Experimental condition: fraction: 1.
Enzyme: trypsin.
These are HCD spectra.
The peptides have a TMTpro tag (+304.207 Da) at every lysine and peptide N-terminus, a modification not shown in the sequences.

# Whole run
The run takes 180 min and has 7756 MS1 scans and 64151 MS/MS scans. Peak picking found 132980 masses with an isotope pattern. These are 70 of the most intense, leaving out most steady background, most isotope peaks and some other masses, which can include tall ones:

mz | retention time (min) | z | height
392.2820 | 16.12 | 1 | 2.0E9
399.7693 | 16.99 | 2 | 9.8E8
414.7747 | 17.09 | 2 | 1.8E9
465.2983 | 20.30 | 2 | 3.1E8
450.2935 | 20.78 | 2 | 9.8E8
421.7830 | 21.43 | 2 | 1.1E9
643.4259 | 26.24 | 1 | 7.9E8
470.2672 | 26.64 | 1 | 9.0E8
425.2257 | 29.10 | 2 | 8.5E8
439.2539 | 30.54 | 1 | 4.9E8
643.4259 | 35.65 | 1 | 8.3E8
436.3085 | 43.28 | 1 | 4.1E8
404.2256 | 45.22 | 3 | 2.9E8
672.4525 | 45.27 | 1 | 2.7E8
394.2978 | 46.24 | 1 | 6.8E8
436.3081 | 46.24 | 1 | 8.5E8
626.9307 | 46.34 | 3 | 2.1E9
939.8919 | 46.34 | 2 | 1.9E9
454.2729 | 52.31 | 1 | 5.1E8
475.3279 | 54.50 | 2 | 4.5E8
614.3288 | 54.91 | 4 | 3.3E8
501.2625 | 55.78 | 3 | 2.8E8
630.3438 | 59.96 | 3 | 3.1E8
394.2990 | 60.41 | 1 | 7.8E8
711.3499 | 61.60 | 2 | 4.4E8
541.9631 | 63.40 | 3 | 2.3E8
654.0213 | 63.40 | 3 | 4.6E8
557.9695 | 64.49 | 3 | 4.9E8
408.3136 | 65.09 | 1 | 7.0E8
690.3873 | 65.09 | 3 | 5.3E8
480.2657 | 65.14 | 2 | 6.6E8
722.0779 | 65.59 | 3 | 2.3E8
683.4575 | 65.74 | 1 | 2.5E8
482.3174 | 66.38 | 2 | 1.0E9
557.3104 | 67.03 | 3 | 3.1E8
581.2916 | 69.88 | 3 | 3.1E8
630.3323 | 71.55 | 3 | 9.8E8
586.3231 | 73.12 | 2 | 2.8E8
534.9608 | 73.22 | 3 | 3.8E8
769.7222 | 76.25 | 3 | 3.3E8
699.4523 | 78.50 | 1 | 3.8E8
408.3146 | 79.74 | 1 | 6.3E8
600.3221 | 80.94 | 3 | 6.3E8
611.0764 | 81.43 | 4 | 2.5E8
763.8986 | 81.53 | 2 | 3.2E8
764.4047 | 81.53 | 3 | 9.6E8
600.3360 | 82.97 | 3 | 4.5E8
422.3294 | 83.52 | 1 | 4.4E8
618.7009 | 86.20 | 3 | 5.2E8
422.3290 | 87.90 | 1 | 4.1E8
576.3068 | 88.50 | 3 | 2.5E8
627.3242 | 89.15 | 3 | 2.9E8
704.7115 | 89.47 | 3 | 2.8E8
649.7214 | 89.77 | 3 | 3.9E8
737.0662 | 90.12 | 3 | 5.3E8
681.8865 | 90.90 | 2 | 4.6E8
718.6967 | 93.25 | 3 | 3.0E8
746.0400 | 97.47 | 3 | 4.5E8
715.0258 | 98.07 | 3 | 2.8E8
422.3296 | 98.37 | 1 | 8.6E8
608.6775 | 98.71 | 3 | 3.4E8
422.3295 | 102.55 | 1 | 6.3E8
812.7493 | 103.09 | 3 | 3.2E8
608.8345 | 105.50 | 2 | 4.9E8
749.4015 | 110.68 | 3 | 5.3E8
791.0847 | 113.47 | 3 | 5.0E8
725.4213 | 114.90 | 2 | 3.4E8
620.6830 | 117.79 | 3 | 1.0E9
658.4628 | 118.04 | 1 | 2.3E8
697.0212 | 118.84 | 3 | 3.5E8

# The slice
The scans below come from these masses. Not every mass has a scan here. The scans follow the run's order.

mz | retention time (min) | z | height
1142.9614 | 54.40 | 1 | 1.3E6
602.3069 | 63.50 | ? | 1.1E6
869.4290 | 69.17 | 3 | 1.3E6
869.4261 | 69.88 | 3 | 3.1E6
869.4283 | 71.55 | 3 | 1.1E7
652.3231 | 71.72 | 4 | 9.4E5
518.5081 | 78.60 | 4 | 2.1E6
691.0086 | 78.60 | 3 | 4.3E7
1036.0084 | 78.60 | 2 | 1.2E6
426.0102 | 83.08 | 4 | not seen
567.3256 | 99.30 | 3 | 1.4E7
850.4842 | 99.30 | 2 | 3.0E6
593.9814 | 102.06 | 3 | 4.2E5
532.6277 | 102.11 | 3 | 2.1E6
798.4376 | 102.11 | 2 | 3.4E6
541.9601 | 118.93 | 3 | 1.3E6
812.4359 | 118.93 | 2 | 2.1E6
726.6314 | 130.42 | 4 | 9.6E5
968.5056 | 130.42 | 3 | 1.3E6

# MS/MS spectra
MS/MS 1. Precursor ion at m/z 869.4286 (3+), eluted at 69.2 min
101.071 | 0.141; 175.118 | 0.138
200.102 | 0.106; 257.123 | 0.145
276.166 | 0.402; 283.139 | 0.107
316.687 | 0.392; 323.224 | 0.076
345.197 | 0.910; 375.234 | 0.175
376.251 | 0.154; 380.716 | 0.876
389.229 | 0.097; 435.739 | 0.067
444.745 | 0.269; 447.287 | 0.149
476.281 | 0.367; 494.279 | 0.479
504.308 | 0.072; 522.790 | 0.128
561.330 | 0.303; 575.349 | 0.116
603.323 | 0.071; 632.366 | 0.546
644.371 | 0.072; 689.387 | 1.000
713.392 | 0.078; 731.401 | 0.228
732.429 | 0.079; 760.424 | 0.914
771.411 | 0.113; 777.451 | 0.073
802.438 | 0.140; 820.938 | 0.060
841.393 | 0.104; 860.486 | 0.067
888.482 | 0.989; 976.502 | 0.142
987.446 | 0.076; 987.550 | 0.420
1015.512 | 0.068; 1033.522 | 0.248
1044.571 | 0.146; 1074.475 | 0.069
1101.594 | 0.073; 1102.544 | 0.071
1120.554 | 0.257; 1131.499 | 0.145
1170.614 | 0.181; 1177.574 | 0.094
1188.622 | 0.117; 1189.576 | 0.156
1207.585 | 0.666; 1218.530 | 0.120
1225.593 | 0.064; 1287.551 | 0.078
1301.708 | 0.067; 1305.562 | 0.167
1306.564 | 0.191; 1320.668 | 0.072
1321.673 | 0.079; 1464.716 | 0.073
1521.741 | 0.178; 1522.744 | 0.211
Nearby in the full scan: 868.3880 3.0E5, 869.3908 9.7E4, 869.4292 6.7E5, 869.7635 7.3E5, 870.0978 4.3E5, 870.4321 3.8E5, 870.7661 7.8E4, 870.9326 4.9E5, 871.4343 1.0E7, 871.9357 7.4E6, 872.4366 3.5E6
Matched peaks:
y1: 175.12
y2: 276.17
y3: 375.23
y4: 476.28
y5: 575.35
y9: 987.45
y10: 1074.48
y11: 1131.50
y12: 1218.53
y13: 1305.56
b1: 376.25
b2: 447.29
b3: 504.31
b4: 561.33
b5: 632.37
b6: 689.39
b7: 760.42
b8: 888.48
b9: 987.55
b10: 1044.57
b11: 1101.59
b12: 1188.62
b13: 1301.71
y6-H3PO4: 644.37
y7-H3PO4: 731.40
y8-H3PO4: 802.44
y10-H3PO4: 976.50
y11-H3PO4: 1033.52
y12-H3PO4: 1120.55
y13-H3PO4: 1207.59
y13-H2O: 1287.55
y14-H3PO4: 1320.67
y16-H3PO4: 1464.72
y17-H3PO4: 1521.74
b12-H2O: 1170.61
a7: 732.43
a8: 860.49
AQ internal: 200.10
GAQ internal: 257.12
immonium Q: 101.07
y13 M+1: 1306.56
y14-H3PO4 M+1: 1321.67
y17-H3PO4 M+1: 1522.74
First choice: AAGGAGAQVGGSISSGSSASS[+79.9663]VTVTR
Probability: 85%
Also possible: AAGGAGAQVGGSISSGSSAS[+79.9663]SVTVTR 10%
The doubt is over which residue is modified.

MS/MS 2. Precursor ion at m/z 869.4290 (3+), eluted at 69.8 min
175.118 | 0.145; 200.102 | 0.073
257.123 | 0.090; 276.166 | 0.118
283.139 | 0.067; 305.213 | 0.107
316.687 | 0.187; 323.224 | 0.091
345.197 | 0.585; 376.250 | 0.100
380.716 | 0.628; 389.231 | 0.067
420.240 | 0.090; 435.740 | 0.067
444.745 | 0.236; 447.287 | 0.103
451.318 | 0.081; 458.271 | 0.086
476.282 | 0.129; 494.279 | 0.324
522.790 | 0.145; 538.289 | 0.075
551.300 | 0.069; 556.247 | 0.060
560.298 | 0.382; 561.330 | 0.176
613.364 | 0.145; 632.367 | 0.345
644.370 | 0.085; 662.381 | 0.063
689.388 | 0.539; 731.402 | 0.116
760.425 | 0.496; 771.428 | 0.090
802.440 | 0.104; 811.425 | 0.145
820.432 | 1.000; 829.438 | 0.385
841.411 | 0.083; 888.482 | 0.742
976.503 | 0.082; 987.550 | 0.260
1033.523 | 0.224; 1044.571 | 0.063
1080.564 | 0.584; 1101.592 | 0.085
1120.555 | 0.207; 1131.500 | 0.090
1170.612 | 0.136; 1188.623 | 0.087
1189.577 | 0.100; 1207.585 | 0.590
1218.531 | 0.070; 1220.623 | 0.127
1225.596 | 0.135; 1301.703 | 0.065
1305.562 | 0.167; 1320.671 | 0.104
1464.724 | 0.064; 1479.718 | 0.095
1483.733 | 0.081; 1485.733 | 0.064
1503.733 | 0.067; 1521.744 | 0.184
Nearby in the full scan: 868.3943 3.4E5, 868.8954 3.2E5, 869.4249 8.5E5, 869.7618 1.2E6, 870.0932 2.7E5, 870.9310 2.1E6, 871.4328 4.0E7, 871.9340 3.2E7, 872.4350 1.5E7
Same precursor as scan 1. A modification may sit on another residue here, which would move the fragments between the two sites. Shared peaks include scan 1's b12, b13, y1, y2, y4, y11, y12 and y13.
Matched peaks:
y1: 175.12
y2: 276.17
y4: 476.28
y6: 662.38
y11: 1131.50
y12: 1218.53
y13: 1305.56
b1: 376.25
b2: 447.29
b4: 561.33
b5: 632.37
b6: 689.39
b7: 760.43
b8: 888.48
b9: 987.55
b10: 1044.57
b11: 1101.59
b12: 1188.62
b13: 1301.70
y4-H2O: 458.27
y6-H2O: 644.37
y7-H3PO4: 731.40
y8-H3PO4: 802.44
y10-H3PO4: 976.50
y11-H3PO4: 1033.52
y12-H3PO4: 1120.56
y13-H3PO4: 1207.59
y14-H3PO4: 1320.67
y16-H3PO4: 1464.72
y17-H3PO4: 1521.74
b12-H2O: 1170.61
AQ internal: 200.10
GAQ internal: 257.12
whole tag: 305.21
First choice: AAGGAGAQVGGSISSGSSAS[+79.9663]SVTVTR
Probability: 55%
Also possible: AAGGAGAQVGGSISSGSSASS[+79.9663]VTVTR 20%; AAGGAGAQVGGSISSGSSASSVT[+79.9663]VTR 15%
The doubt is over which residue is modified.

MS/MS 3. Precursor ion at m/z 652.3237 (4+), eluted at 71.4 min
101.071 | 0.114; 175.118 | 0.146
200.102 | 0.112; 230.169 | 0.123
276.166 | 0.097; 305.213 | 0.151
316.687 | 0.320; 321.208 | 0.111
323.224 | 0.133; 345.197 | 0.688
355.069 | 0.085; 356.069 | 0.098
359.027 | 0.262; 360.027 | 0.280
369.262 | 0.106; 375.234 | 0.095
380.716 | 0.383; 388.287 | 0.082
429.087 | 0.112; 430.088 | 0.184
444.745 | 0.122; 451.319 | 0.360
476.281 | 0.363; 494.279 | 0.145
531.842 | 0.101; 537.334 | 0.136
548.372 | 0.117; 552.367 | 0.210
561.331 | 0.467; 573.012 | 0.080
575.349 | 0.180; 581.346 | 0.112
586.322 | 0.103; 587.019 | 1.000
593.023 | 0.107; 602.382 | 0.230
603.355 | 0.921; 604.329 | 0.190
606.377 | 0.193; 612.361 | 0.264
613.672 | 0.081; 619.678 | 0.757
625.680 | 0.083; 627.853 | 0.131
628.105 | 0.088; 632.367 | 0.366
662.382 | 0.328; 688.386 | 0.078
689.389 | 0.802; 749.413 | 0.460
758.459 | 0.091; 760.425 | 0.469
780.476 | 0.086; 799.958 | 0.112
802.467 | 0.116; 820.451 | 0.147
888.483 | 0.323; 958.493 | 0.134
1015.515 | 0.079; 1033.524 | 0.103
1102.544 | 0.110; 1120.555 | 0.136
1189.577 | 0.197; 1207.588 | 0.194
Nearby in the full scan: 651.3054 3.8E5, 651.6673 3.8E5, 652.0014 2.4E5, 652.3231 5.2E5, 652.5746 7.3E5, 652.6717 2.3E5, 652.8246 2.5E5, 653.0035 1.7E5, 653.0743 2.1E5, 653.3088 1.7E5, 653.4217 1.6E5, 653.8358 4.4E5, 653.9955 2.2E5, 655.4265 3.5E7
The same neutral mass as scan 1, in a different charge state, but 2 min later. A modification may sit on another residue here, which would move the fragments between the two sites. The peaks in common include that scan's b6, b7, b8, y1, y2, y3, y4 and y5.
Matched peaks:
y1: 175.12
y2: 276.17
y3: 375.23
y4: 476.28
y5: 575.35
y6: 662.38
y7: 749.41
y8: 820.45
b4: 561.33
b5: 632.37
b6: 689.39
b7: 760.43
b8: 888.48
y11-H3PO4: 1033.52
y12-H3PO4: 1120.56
y13-H3PO4: 1207.59
AGA internal: 200.10
immonium Q: 101.07
whole tag: 305.21
First choice: AAGGAGAQVGGSISSGSS[+79.9663]ASSVTVTR
Probability: 55%
Also possible: AAGGAGAQVGGSISSGS[+79.9663]SASSVTVTR 35%; AAGGAGAQVGGSISS[+79.9663]GSSASSVTVTR 5%
The doubt is over which residue is modified.

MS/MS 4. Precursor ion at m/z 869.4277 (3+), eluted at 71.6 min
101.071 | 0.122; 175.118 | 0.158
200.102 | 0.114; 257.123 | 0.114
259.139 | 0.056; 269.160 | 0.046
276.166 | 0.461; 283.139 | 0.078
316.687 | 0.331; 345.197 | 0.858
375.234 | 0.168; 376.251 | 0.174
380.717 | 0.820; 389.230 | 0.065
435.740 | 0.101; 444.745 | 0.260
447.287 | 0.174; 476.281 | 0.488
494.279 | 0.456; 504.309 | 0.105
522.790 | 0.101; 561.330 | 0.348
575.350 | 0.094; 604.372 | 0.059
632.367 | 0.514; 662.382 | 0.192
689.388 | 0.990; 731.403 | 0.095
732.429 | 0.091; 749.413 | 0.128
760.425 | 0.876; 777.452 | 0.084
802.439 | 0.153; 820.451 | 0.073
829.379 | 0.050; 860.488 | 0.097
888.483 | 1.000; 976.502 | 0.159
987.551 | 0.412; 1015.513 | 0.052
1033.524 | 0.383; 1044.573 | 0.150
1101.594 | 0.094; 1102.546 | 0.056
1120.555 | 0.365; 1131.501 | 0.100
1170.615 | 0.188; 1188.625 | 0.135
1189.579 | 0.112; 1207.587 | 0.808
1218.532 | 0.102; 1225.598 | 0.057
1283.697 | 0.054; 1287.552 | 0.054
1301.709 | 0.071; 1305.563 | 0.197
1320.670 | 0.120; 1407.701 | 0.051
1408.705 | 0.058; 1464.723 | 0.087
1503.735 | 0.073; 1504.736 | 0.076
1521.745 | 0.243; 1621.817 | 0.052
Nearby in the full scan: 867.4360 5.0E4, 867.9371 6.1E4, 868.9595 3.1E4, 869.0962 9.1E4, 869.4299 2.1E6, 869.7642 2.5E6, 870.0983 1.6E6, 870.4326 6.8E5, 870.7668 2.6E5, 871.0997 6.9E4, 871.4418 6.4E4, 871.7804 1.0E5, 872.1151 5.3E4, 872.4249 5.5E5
Same precursor as scan 1, but 2 min later. A modification may sit on another residue here, which would move the fragments between the two sites. Recurring here: scan 1's y1, y2, y3, y4, y5, y11, y12 and y13.
Matched peaks:
y1: 175.12
y2: 276.17
y3: 375.23
y4: 476.28
y5: 575.35
y6: 662.38
y7: 749.41
y8: 820.45
y11: 1131.50
y12: 1218.53
y13: 1305.56
b1: 376.25
b2: 447.29
b3: 504.31
b4: 561.33
b5: 632.37
b6: 689.39
b7: 760.43
b8: 888.48
b9: 987.55
b10: 1044.57
b11: 1101.59
b12: 1188.63
b13: 1301.71
y2-NH3: 259.14
y7-H2O: 731.40
y8-H2O: 802.44
y10-H3PO4: 976.50
y11-H3PO4: 1033.52
y12-H3PO4: 1120.56
y13-H3PO4: 1207.59
y13-H2O: 1287.55
y14-H3PO4: 1320.67
y15-H3PO4: 1407.70
y16-H3PO4: 1464.72
y17-H3PO4: 1521.75
b12-H2O: 1170.62
b13-H2O: 1283.70
a5: 604.37
a7: 732.43
a8: 860.49
AQ internal: 200.10
GAQ internal: 257.12
immonium Q: 101.07
y15-H3PO4 M+1: 1408.71
First choice: AAGGAGAQVGGSISSGSS[+79.9663]ASSVTVTR
Probability: 55%
Also possible: AAGGAGAQVGGSISSGS[+79.9663]SASSVTVTR 25%; AAGGAGAQVGGSISSGSSAS[+79.9663]SVTVTR 15%
The doubt is over which residue is modified.

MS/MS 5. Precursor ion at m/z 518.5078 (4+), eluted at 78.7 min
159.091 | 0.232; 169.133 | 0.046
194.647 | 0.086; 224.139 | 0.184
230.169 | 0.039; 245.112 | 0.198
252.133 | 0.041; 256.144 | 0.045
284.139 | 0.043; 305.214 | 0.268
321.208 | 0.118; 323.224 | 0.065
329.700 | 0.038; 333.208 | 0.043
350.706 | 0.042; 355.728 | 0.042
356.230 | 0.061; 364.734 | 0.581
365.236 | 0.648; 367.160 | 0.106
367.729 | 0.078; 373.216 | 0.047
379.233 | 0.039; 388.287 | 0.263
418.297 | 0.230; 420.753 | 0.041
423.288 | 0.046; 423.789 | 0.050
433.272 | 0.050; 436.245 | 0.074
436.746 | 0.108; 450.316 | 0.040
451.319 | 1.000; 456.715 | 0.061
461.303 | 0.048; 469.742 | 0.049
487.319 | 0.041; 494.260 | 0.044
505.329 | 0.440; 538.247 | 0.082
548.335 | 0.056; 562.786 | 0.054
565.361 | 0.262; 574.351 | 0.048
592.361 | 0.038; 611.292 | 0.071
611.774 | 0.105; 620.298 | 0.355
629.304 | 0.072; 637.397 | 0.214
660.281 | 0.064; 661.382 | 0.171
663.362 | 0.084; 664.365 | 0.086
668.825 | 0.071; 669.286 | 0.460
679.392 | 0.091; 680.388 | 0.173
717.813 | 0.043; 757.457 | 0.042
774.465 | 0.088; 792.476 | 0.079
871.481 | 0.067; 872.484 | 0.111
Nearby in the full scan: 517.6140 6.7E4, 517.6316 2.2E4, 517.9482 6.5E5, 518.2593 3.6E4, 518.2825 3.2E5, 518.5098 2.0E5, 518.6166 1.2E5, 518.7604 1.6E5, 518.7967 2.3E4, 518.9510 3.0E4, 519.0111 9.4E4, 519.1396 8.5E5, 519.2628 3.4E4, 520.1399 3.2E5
Matched peaks:
y1: 451.32
y2: 637.40
y3^2: 367.73
b7^2: 611.77
b8^2: 669.29
b9^2: 717.81
b3-H3PO4^2: 329.70
b4-H3PO4^2: 373.22
b5-H2O^2: 456.72
b6-H2O^2: 538.25
b7-H3PO4^2: 562.79
b8-H3PO4^2: 620.30
b8-H2O^2: 660.28
b9-H3PO4^2: 668.83
immonium W: 159.09
whole tag: 305.21
First choice: RQS[+79.9663]SSYEDPWK
Probability: 50%
Also possible: RQSS[+79.9663]SYEDPWK 40%; RQSSS[+79.9663]YEDPWK 5%
The doubt is over which residue is modified.

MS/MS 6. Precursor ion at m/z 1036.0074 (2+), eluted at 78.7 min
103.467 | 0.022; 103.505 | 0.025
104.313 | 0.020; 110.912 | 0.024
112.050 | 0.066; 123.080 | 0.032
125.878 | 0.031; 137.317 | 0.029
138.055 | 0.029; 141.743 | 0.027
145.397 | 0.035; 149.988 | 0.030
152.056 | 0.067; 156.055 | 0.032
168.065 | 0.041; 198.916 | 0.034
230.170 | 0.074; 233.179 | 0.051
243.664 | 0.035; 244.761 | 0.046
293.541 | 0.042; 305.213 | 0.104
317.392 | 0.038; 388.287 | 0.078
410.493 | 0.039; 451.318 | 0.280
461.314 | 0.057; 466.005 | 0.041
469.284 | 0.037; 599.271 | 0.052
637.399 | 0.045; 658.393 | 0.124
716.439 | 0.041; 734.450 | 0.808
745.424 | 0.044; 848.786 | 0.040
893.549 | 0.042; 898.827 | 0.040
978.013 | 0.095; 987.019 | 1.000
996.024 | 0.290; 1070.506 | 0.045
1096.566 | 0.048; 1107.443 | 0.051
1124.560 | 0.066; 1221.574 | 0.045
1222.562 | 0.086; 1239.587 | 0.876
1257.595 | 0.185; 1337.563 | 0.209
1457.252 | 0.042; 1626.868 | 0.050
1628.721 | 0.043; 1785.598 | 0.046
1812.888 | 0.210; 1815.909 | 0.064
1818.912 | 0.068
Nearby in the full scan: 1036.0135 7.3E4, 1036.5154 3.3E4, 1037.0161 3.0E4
Matched peaks:
y1: 451.32
y2: 637.40
y3: 734.45
b1: 461.31
b8: 1337.56
y3-H2O: 716.44
b3-H3PO4: 658.39
b4-H3PO4: 745.42
b7-H3PO4: 1124.56
b8-H3PO4: 1239.59
parent-H3PO4^2: 987.02
whole tag: 305.21
First choice: RQS[+79.9663]SSYEDPWK
Probability: 50%
Also possible: RQSS[+79.9663]SYEDPWK 25%; RQSSS[+79.9663]YEDPWK 20%
The doubt is over which residue is modified.

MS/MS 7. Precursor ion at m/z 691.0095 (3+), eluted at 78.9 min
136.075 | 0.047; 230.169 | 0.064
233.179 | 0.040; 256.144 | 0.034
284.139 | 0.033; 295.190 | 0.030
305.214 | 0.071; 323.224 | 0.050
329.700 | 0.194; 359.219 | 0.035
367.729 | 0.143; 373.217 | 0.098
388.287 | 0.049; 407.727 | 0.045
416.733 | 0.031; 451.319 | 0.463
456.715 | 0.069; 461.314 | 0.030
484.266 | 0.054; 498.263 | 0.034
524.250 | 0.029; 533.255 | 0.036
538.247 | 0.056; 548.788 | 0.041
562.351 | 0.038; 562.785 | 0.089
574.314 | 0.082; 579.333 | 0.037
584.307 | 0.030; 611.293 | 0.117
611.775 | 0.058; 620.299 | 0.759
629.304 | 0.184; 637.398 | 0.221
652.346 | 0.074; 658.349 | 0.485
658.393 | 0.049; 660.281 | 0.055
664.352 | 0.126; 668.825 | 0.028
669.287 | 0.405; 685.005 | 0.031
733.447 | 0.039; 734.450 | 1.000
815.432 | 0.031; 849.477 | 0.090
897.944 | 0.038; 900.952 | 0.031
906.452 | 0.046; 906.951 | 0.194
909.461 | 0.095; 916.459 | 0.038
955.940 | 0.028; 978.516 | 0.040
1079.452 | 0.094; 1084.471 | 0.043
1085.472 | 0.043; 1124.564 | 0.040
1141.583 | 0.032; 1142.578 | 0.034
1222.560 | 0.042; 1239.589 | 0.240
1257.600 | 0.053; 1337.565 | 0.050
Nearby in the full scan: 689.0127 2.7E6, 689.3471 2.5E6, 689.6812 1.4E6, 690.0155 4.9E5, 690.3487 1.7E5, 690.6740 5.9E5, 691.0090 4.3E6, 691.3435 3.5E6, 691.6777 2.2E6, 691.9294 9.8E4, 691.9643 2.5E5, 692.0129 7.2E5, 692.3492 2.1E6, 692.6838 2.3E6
Matched peaks:
y1: 451.32
y2: 637.40
y3: 734.45
y3^2: 367.73
y4: 849.48
y5: 978.52
y6: 1141.58
b1: 461.31
b2^2: 295.19
b7^2: 611.78
b8: 1337.57
b8^2: 669.29
y3-NH3^2: 359.22
b3-H3PO4: 658.39
b3-H3PO4^2: 329.70
b4-H3PO4^2: 373.22
b5-H3PO4^2: 416.73
b5-H2O^2: 456.72
b6-H3PO4^2: 498.26
b6-H2O^2: 538.25
b7-H3PO4: 1124.56
b7-H3PO4^2: 562.79
b8-H3PO4: 1239.59
b8-H3PO4^2: 620.30
b8-H2O^2: 660.28
b9-H3PO4^2: 668.83
parent-H3PO4^3: 658.35
parent-H2O^3: 685.01
PW-CO internal: 256.14
PW internal: 284.14
immonium Y: 136.08
whole tag: 305.21
y6 M+1: 1142.58
First choice: RQS[+79.9663]SSYEDPWK
Probability: 95%

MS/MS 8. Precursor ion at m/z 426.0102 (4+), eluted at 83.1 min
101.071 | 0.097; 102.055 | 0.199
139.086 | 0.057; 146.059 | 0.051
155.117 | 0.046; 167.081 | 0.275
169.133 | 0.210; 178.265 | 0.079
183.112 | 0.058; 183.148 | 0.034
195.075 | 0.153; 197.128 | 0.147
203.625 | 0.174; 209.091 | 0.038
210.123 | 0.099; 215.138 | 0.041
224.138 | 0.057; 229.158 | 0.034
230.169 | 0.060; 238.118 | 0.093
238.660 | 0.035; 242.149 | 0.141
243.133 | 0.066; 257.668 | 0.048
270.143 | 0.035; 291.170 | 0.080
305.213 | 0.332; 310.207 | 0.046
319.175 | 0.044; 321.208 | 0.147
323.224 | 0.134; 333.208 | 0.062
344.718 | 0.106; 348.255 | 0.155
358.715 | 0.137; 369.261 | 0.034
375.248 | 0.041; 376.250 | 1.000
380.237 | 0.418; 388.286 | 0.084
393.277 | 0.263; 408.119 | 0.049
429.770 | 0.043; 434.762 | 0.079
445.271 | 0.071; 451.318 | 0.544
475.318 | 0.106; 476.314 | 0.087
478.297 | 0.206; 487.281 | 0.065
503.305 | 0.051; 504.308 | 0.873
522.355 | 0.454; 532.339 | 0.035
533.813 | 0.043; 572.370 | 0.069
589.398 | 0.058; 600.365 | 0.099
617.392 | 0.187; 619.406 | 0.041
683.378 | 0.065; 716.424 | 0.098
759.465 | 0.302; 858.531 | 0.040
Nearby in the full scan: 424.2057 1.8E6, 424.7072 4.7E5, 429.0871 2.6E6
Matched peaks:
y1: 451.32
y2: 522.36
y3: 619.41
y3^2: 310.21
y4^2: 344.72
y5: 759.47
y5^2: 380.24
y6: 858.53
y6^2: 429.77
y7^2: 478.30
b1: 376.25
b2: 504.31
b3: 617.39
y8-H2O^2: 533.81
b2-NH3: 487.28
b3-NH3: 600.37
a1: 348.26
a2: 476.31
a3: 589.40
S[-18.0106]P-CO internal: 139.09
S[-18.0106]P internal: 167.08
PV-CO internal: 169.13
PV internal: 197.13
LE-CO internal: 215.14
AS[-18.0106]P internal: 238.12
QL internal: 242.15
LE internal: 243.13
immonium Q: 101.07
immonium E: 102.06
whole tag: 305.21
First choice: AQLEPVAS[-18.0106]PAK
Probability: 90%

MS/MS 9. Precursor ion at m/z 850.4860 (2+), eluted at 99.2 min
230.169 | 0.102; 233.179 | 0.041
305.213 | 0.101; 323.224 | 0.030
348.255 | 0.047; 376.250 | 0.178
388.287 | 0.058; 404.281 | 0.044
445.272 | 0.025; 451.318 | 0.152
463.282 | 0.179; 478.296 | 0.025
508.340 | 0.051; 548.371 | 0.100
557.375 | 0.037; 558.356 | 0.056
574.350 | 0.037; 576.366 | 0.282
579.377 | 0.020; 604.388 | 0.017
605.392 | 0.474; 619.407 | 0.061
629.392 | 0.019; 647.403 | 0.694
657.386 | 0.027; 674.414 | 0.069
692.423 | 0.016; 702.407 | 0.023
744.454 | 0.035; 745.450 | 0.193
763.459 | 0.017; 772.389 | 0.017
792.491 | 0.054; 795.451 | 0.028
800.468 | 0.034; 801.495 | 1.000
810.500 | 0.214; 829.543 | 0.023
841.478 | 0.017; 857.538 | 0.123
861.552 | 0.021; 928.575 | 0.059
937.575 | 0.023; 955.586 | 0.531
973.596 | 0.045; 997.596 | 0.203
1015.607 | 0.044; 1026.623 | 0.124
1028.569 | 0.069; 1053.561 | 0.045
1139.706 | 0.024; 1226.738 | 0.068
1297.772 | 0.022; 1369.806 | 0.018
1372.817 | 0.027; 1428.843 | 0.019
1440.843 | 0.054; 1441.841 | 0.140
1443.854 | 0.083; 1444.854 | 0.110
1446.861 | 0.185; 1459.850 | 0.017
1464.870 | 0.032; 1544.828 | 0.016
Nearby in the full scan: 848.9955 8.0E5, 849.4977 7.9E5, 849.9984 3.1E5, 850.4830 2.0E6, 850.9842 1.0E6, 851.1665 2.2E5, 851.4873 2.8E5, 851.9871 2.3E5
Matched peaks:
y1: 451.32
y2: 508.34
y3: 605.39
y4: 772.39
y7: 1053.56
b1: 376.25
b2: 463.28
b3: 576.37
b4: 647.40
b5: 744.45
b6: 857.54
b7: 928.58
y4-H3PO4: 674.41
y5-H3PO4: 745.45
y7-H3PO4: 955.59
y7-H3PO4^2: 478.30
y8-H3PO4: 1026.62
y9-H3PO4: 1139.71
y10-H3PO4: 1226.74
b2-H2O: 445.27
b3-H2O: 558.36
b4-H2O: 629.39
b8-H3PO4: 997.60
a1: 348.26
a3: 548.37
a4: 619.41
a6: 829.54
parent-H3PO4^2: 801.50
parent-H2O^2: 841.48
whole tag: 305.21
First choice: ASLAPLAS[+79.9663]PGK
Probability: 99%

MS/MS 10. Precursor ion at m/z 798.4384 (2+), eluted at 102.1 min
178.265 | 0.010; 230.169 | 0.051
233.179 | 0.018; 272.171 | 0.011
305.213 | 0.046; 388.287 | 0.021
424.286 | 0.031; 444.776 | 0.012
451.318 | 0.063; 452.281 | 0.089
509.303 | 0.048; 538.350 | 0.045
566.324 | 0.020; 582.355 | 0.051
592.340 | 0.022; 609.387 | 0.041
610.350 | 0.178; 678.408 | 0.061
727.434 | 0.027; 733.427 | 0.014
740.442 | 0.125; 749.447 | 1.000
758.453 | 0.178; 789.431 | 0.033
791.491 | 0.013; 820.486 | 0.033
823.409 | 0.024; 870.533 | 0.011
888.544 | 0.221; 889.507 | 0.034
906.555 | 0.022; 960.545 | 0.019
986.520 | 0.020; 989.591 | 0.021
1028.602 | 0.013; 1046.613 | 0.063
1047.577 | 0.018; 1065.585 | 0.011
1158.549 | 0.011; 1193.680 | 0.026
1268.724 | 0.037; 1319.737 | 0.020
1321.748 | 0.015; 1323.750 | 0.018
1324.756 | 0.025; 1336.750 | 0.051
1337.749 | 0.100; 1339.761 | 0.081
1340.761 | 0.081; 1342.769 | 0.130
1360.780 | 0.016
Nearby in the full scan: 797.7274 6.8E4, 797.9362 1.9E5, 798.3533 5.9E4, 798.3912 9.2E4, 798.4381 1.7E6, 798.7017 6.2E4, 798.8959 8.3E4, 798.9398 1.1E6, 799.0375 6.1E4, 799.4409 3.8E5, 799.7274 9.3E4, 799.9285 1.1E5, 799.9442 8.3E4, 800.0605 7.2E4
Matched peaks:
y1: 451.32
y2: 538.35
y3: 609.39
y6: 986.52
b1: 452.28
b2: 509.30
b3: 610.35
b5: 820.49
y4-H3PO4: 678.41
y5-H3PO4: 791.49
y6-H3PO4: 888.54
y6-H3PO4^2: 444.78
y7-H3PO4: 989.59
y8-H3PO4: 1046.61
b3-H2O: 592.34
b6-H3PO4: 889.51
b7-H3PO4: 960.55
b8-H3PO4: 1047.58
a1: 424.29
a3: 582.36
parent-H3PO4^2: 749.45
parent-H2O^2: 789.43
whole tag: 305.21
First choice: FGTPLS[+79.9663]ASK
Probability: 99%

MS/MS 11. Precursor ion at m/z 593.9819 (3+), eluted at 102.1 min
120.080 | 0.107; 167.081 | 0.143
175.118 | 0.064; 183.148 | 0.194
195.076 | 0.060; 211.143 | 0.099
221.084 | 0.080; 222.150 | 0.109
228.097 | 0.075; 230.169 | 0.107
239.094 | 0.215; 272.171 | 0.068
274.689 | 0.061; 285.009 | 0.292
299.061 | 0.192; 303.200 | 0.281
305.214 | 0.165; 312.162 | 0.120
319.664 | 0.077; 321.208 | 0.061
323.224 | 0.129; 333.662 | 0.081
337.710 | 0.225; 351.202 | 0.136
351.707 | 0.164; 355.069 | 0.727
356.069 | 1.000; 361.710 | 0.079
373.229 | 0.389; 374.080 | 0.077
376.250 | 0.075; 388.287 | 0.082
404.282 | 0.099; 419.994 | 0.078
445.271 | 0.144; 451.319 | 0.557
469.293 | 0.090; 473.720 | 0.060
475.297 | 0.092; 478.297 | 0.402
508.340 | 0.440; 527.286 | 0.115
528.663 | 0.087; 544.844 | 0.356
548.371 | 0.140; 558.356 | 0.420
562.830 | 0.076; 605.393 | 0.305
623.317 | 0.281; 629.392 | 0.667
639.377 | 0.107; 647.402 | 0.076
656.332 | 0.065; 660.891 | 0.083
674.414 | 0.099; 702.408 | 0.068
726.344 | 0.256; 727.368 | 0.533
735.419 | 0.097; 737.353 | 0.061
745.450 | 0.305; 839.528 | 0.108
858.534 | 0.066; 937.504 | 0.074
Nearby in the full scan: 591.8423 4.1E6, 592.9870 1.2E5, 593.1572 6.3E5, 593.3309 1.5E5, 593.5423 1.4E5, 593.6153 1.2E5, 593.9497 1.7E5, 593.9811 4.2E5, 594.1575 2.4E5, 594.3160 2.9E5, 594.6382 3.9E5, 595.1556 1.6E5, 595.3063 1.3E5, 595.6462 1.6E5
Compared with scan 9, the neutral mass is about 79.97 Da heavier. Recurring here: scan 9's b1, y1, y2 and y3. Moved by the same mass: scan 9's b3 to 656.33, b4 to 727.37, b6 to 937.50.
Matched peaks:
y1: 451.32
y2: 508.34
y3: 605.39
y3^2: 303.20
y7^2: 527.29
b1: 376.25
b3: 656.33
b4: 727.37
b6: 937.50
y4-H3PO4: 674.41
y4-H3PO4^2: 337.71
y5-H3PO4: 745.45
y5-H3PO4^2: 373.23
y6-H3PO4: 858.53
y7-H3PO4^2: 478.30
b2-H3PO4: 445.27
b3-H3PO4: 558.36
b4-H3PO4: 629.39
b6-H3PO4: 839.53
PL-CO internal: 183.15
PL internal: 211.14
whole tag: 305.21
First choice: AS[+79.9663]LAPLAS[+79.9663]PGK
Probability: 99%

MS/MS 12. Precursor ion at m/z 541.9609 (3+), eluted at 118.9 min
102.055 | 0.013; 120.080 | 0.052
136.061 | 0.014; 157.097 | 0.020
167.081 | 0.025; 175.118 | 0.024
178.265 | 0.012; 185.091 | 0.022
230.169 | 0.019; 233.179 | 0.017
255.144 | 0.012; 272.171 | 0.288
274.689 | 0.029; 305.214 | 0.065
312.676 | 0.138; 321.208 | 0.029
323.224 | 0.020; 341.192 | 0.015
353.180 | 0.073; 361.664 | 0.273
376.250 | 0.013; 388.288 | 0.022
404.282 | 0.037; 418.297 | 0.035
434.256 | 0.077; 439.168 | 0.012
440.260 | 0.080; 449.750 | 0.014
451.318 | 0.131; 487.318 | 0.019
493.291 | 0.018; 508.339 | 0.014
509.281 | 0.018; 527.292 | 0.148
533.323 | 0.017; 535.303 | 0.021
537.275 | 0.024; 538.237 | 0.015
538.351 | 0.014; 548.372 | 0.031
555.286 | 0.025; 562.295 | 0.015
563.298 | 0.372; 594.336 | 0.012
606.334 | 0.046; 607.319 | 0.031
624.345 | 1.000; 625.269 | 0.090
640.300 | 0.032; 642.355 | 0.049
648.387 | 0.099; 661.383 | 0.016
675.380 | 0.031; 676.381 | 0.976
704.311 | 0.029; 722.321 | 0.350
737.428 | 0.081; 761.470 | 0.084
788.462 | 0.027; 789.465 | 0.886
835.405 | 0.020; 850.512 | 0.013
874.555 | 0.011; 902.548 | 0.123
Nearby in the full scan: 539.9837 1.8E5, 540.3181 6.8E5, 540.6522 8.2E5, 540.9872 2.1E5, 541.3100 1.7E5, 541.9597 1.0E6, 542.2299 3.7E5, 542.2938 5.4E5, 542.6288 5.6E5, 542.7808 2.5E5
Matched peaks:
y1: 175.12
y2: 272.17
y3: 439.17
y4: 538.24
y5: 625.27
y6: 722.32
y6^2: 361.66
y7: 835.41
b1: 434.26
b2: 563.30
b3: 676.38
b4: 789.47
b5: 902.55
y2-NH3: 255.14
y3-H3PO4: 341.19
y4-H3PO4: 440.26
y5-H3PO4: 527.29
y6-H3PO4: 624.35
y6-H2O: 704.31
y6-H3PO4^2: 312.68
y7-H3PO4: 737.43
y8-H3PO4: 850.51
a2: 535.30
a3: 648.39
a4: 761.47
a5: 874.56
PS-CO internal: 157.10
PS-H2O internal: 167.08
PS internal: 185.09
immonium E: 102.06
whole tag: 305.21
First choice: EELLLPSVS[+79.9663]PR
Probability: 99%

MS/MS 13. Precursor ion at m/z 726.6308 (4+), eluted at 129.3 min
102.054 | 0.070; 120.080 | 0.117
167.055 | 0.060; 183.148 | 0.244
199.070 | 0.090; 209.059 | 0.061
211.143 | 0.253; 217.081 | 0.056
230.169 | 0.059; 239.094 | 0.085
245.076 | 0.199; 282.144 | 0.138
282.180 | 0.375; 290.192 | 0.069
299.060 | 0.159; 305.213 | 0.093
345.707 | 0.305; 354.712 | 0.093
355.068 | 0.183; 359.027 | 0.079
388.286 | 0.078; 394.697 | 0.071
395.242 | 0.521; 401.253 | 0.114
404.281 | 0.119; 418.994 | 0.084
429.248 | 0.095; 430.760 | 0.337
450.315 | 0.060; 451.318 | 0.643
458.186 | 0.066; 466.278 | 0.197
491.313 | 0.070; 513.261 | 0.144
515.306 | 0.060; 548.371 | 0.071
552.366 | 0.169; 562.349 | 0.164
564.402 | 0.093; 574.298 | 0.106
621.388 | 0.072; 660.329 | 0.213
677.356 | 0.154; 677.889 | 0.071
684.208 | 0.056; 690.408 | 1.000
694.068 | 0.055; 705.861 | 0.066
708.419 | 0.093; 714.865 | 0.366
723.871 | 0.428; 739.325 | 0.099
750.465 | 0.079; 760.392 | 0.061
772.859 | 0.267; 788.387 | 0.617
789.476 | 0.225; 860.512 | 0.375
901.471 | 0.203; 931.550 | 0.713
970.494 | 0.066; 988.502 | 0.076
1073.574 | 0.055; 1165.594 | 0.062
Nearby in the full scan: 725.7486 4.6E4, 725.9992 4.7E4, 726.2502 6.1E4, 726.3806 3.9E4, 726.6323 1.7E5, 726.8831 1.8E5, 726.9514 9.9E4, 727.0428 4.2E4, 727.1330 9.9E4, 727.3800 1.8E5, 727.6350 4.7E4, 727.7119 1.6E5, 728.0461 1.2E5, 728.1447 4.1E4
Matched peaks:
y1: 451.32
y2: 552.37
y12^2: 772.86
b1: 404.28
b2: 491.31
b3: 562.35
b4: 690.41
b5: 789.48
b6: 860.51
b7: 931.55
y3-H3PO4: 621.39
y4-H3PO4: 708.42
y4-H2O: 788.39
y4-H3PO4^2: 354.71
y4-H2O^2: 394.70
y9-H3PO4: 1165.59
y12-H3PO4^2: 723.87
PL-CO internal: 183.15
PL internal: 211.14
PPS internal: 282.14
APL internal: 282.18
PLAF internal: 429.25
PASSD internal: 458.19
immonium F: 120.08
whole tag: 305.21
First choice: VSAQVAAPLAFPPSPASSDSS[+79.9663]TK
Probability: 75%
Also possible: VSAQVAAPLAFPPSPASSDS[+79.9663]STK 20%
The doubt is over which residue is modified.

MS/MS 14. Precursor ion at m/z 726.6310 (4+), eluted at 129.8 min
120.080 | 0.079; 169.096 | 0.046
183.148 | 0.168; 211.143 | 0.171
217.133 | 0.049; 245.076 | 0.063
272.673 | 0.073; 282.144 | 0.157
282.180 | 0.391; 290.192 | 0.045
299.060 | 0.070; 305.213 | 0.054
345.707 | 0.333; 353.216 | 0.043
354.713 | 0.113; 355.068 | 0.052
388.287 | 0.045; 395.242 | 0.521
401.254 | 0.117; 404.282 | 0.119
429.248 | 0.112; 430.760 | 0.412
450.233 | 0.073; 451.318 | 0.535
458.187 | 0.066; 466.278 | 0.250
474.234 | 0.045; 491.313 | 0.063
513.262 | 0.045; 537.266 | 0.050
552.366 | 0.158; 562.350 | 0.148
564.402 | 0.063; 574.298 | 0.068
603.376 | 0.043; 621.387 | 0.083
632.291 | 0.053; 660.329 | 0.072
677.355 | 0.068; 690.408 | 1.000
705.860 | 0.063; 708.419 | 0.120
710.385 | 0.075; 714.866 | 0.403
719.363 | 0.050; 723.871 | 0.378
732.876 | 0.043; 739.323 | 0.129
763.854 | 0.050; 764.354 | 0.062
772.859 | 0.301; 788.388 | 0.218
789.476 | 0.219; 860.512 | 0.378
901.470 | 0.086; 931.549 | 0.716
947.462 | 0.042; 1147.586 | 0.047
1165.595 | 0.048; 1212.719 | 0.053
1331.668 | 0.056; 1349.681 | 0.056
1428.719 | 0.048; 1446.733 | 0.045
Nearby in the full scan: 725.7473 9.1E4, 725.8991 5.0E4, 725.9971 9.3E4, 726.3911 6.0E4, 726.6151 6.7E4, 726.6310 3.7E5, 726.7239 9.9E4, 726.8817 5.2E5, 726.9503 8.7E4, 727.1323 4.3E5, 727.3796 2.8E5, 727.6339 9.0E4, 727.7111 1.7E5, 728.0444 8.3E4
Matched peaks:
y1: 451.32
y2: 552.37
y3: 719.36
y9^2: 632.29
y12^2: 772.86
b1: 404.28
b2: 491.31
b3: 562.35
b4: 690.41
b5: 789.48
b6: 860.51
b7: 931.55
b10: 1212.72
y3-H3PO4: 621.39
y4-H3PO4: 708.42
y4-H2O: 788.39
y4-H3PO4^2: 354.71
y9-H3PO4: 1165.60
y11-H3PO4: 1349.68
y12-H3PO4: 1446.73
y12-H3PO4^2: 723.87
y12-H2O^2: 763.85
AP internal: 169.10
PL-CO internal: 183.15
PL internal: 211.14
PPS internal: 282.14
APL internal: 282.18
AAPL internal: 353.22
PLAF internal: 429.25
PPSPA internal: 450.23
PASSD internal: 458.19
PPSPAS internal: 537.27
immonium F: 120.08
whole tag: 305.21
y12-H2O^2 M+1: 764.35
First choice: VSAQVAAPLAFPPSPASSDSS[+79.9663]TK
Probability: 95%

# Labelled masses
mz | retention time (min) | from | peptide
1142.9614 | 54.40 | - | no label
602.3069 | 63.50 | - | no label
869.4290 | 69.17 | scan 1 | AAGGAGAQVGGSISSGSSASS[+79.9663]VTVTR (site uncertain)
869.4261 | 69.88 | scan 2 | AAGGAGAQVGGSISSGSSAS[+79.9663]SVTVTR (site uncertain)
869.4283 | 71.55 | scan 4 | AAGGAGAQVGGSISSGSS[+79.9663]ASSVTVTR (site uncertain)
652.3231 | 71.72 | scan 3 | AAGGAGAQVGGSISSGSS[+79.9663]ASSVTVTR (site uncertain)
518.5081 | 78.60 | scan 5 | RQS[+79.9663]SSYEDPWK (site uncertain)
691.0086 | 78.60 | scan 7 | RQS[+79.9663]SSYEDPWK
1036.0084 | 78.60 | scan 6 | RQS[+79.9663]SSYEDPWK (site uncertain)
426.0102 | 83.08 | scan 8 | AQLEPVAS[-18.0106]PAK
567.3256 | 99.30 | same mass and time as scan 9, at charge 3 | ASLAPLAS[+79.9663]PGK
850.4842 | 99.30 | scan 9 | ASLAPLAS[+79.9663]PGK
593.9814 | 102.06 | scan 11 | AS[+79.9663]LAPLAS[+79.9663]PGK
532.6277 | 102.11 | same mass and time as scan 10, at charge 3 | FGTPLS[+79.9663]ASK
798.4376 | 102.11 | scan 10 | FGTPLS[+79.9663]ASK
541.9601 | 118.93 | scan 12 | EELLLPSVS[+79.9663]PR
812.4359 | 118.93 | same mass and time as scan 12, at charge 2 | EELLLPSVS[+79.9663]PR
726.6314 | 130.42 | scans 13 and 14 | VSAQVAAPLAFPPSPASSDSS[+79.9663]TK
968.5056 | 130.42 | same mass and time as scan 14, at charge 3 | VSAQVAAPLAFPPSPASSDSS[+79.9663]TK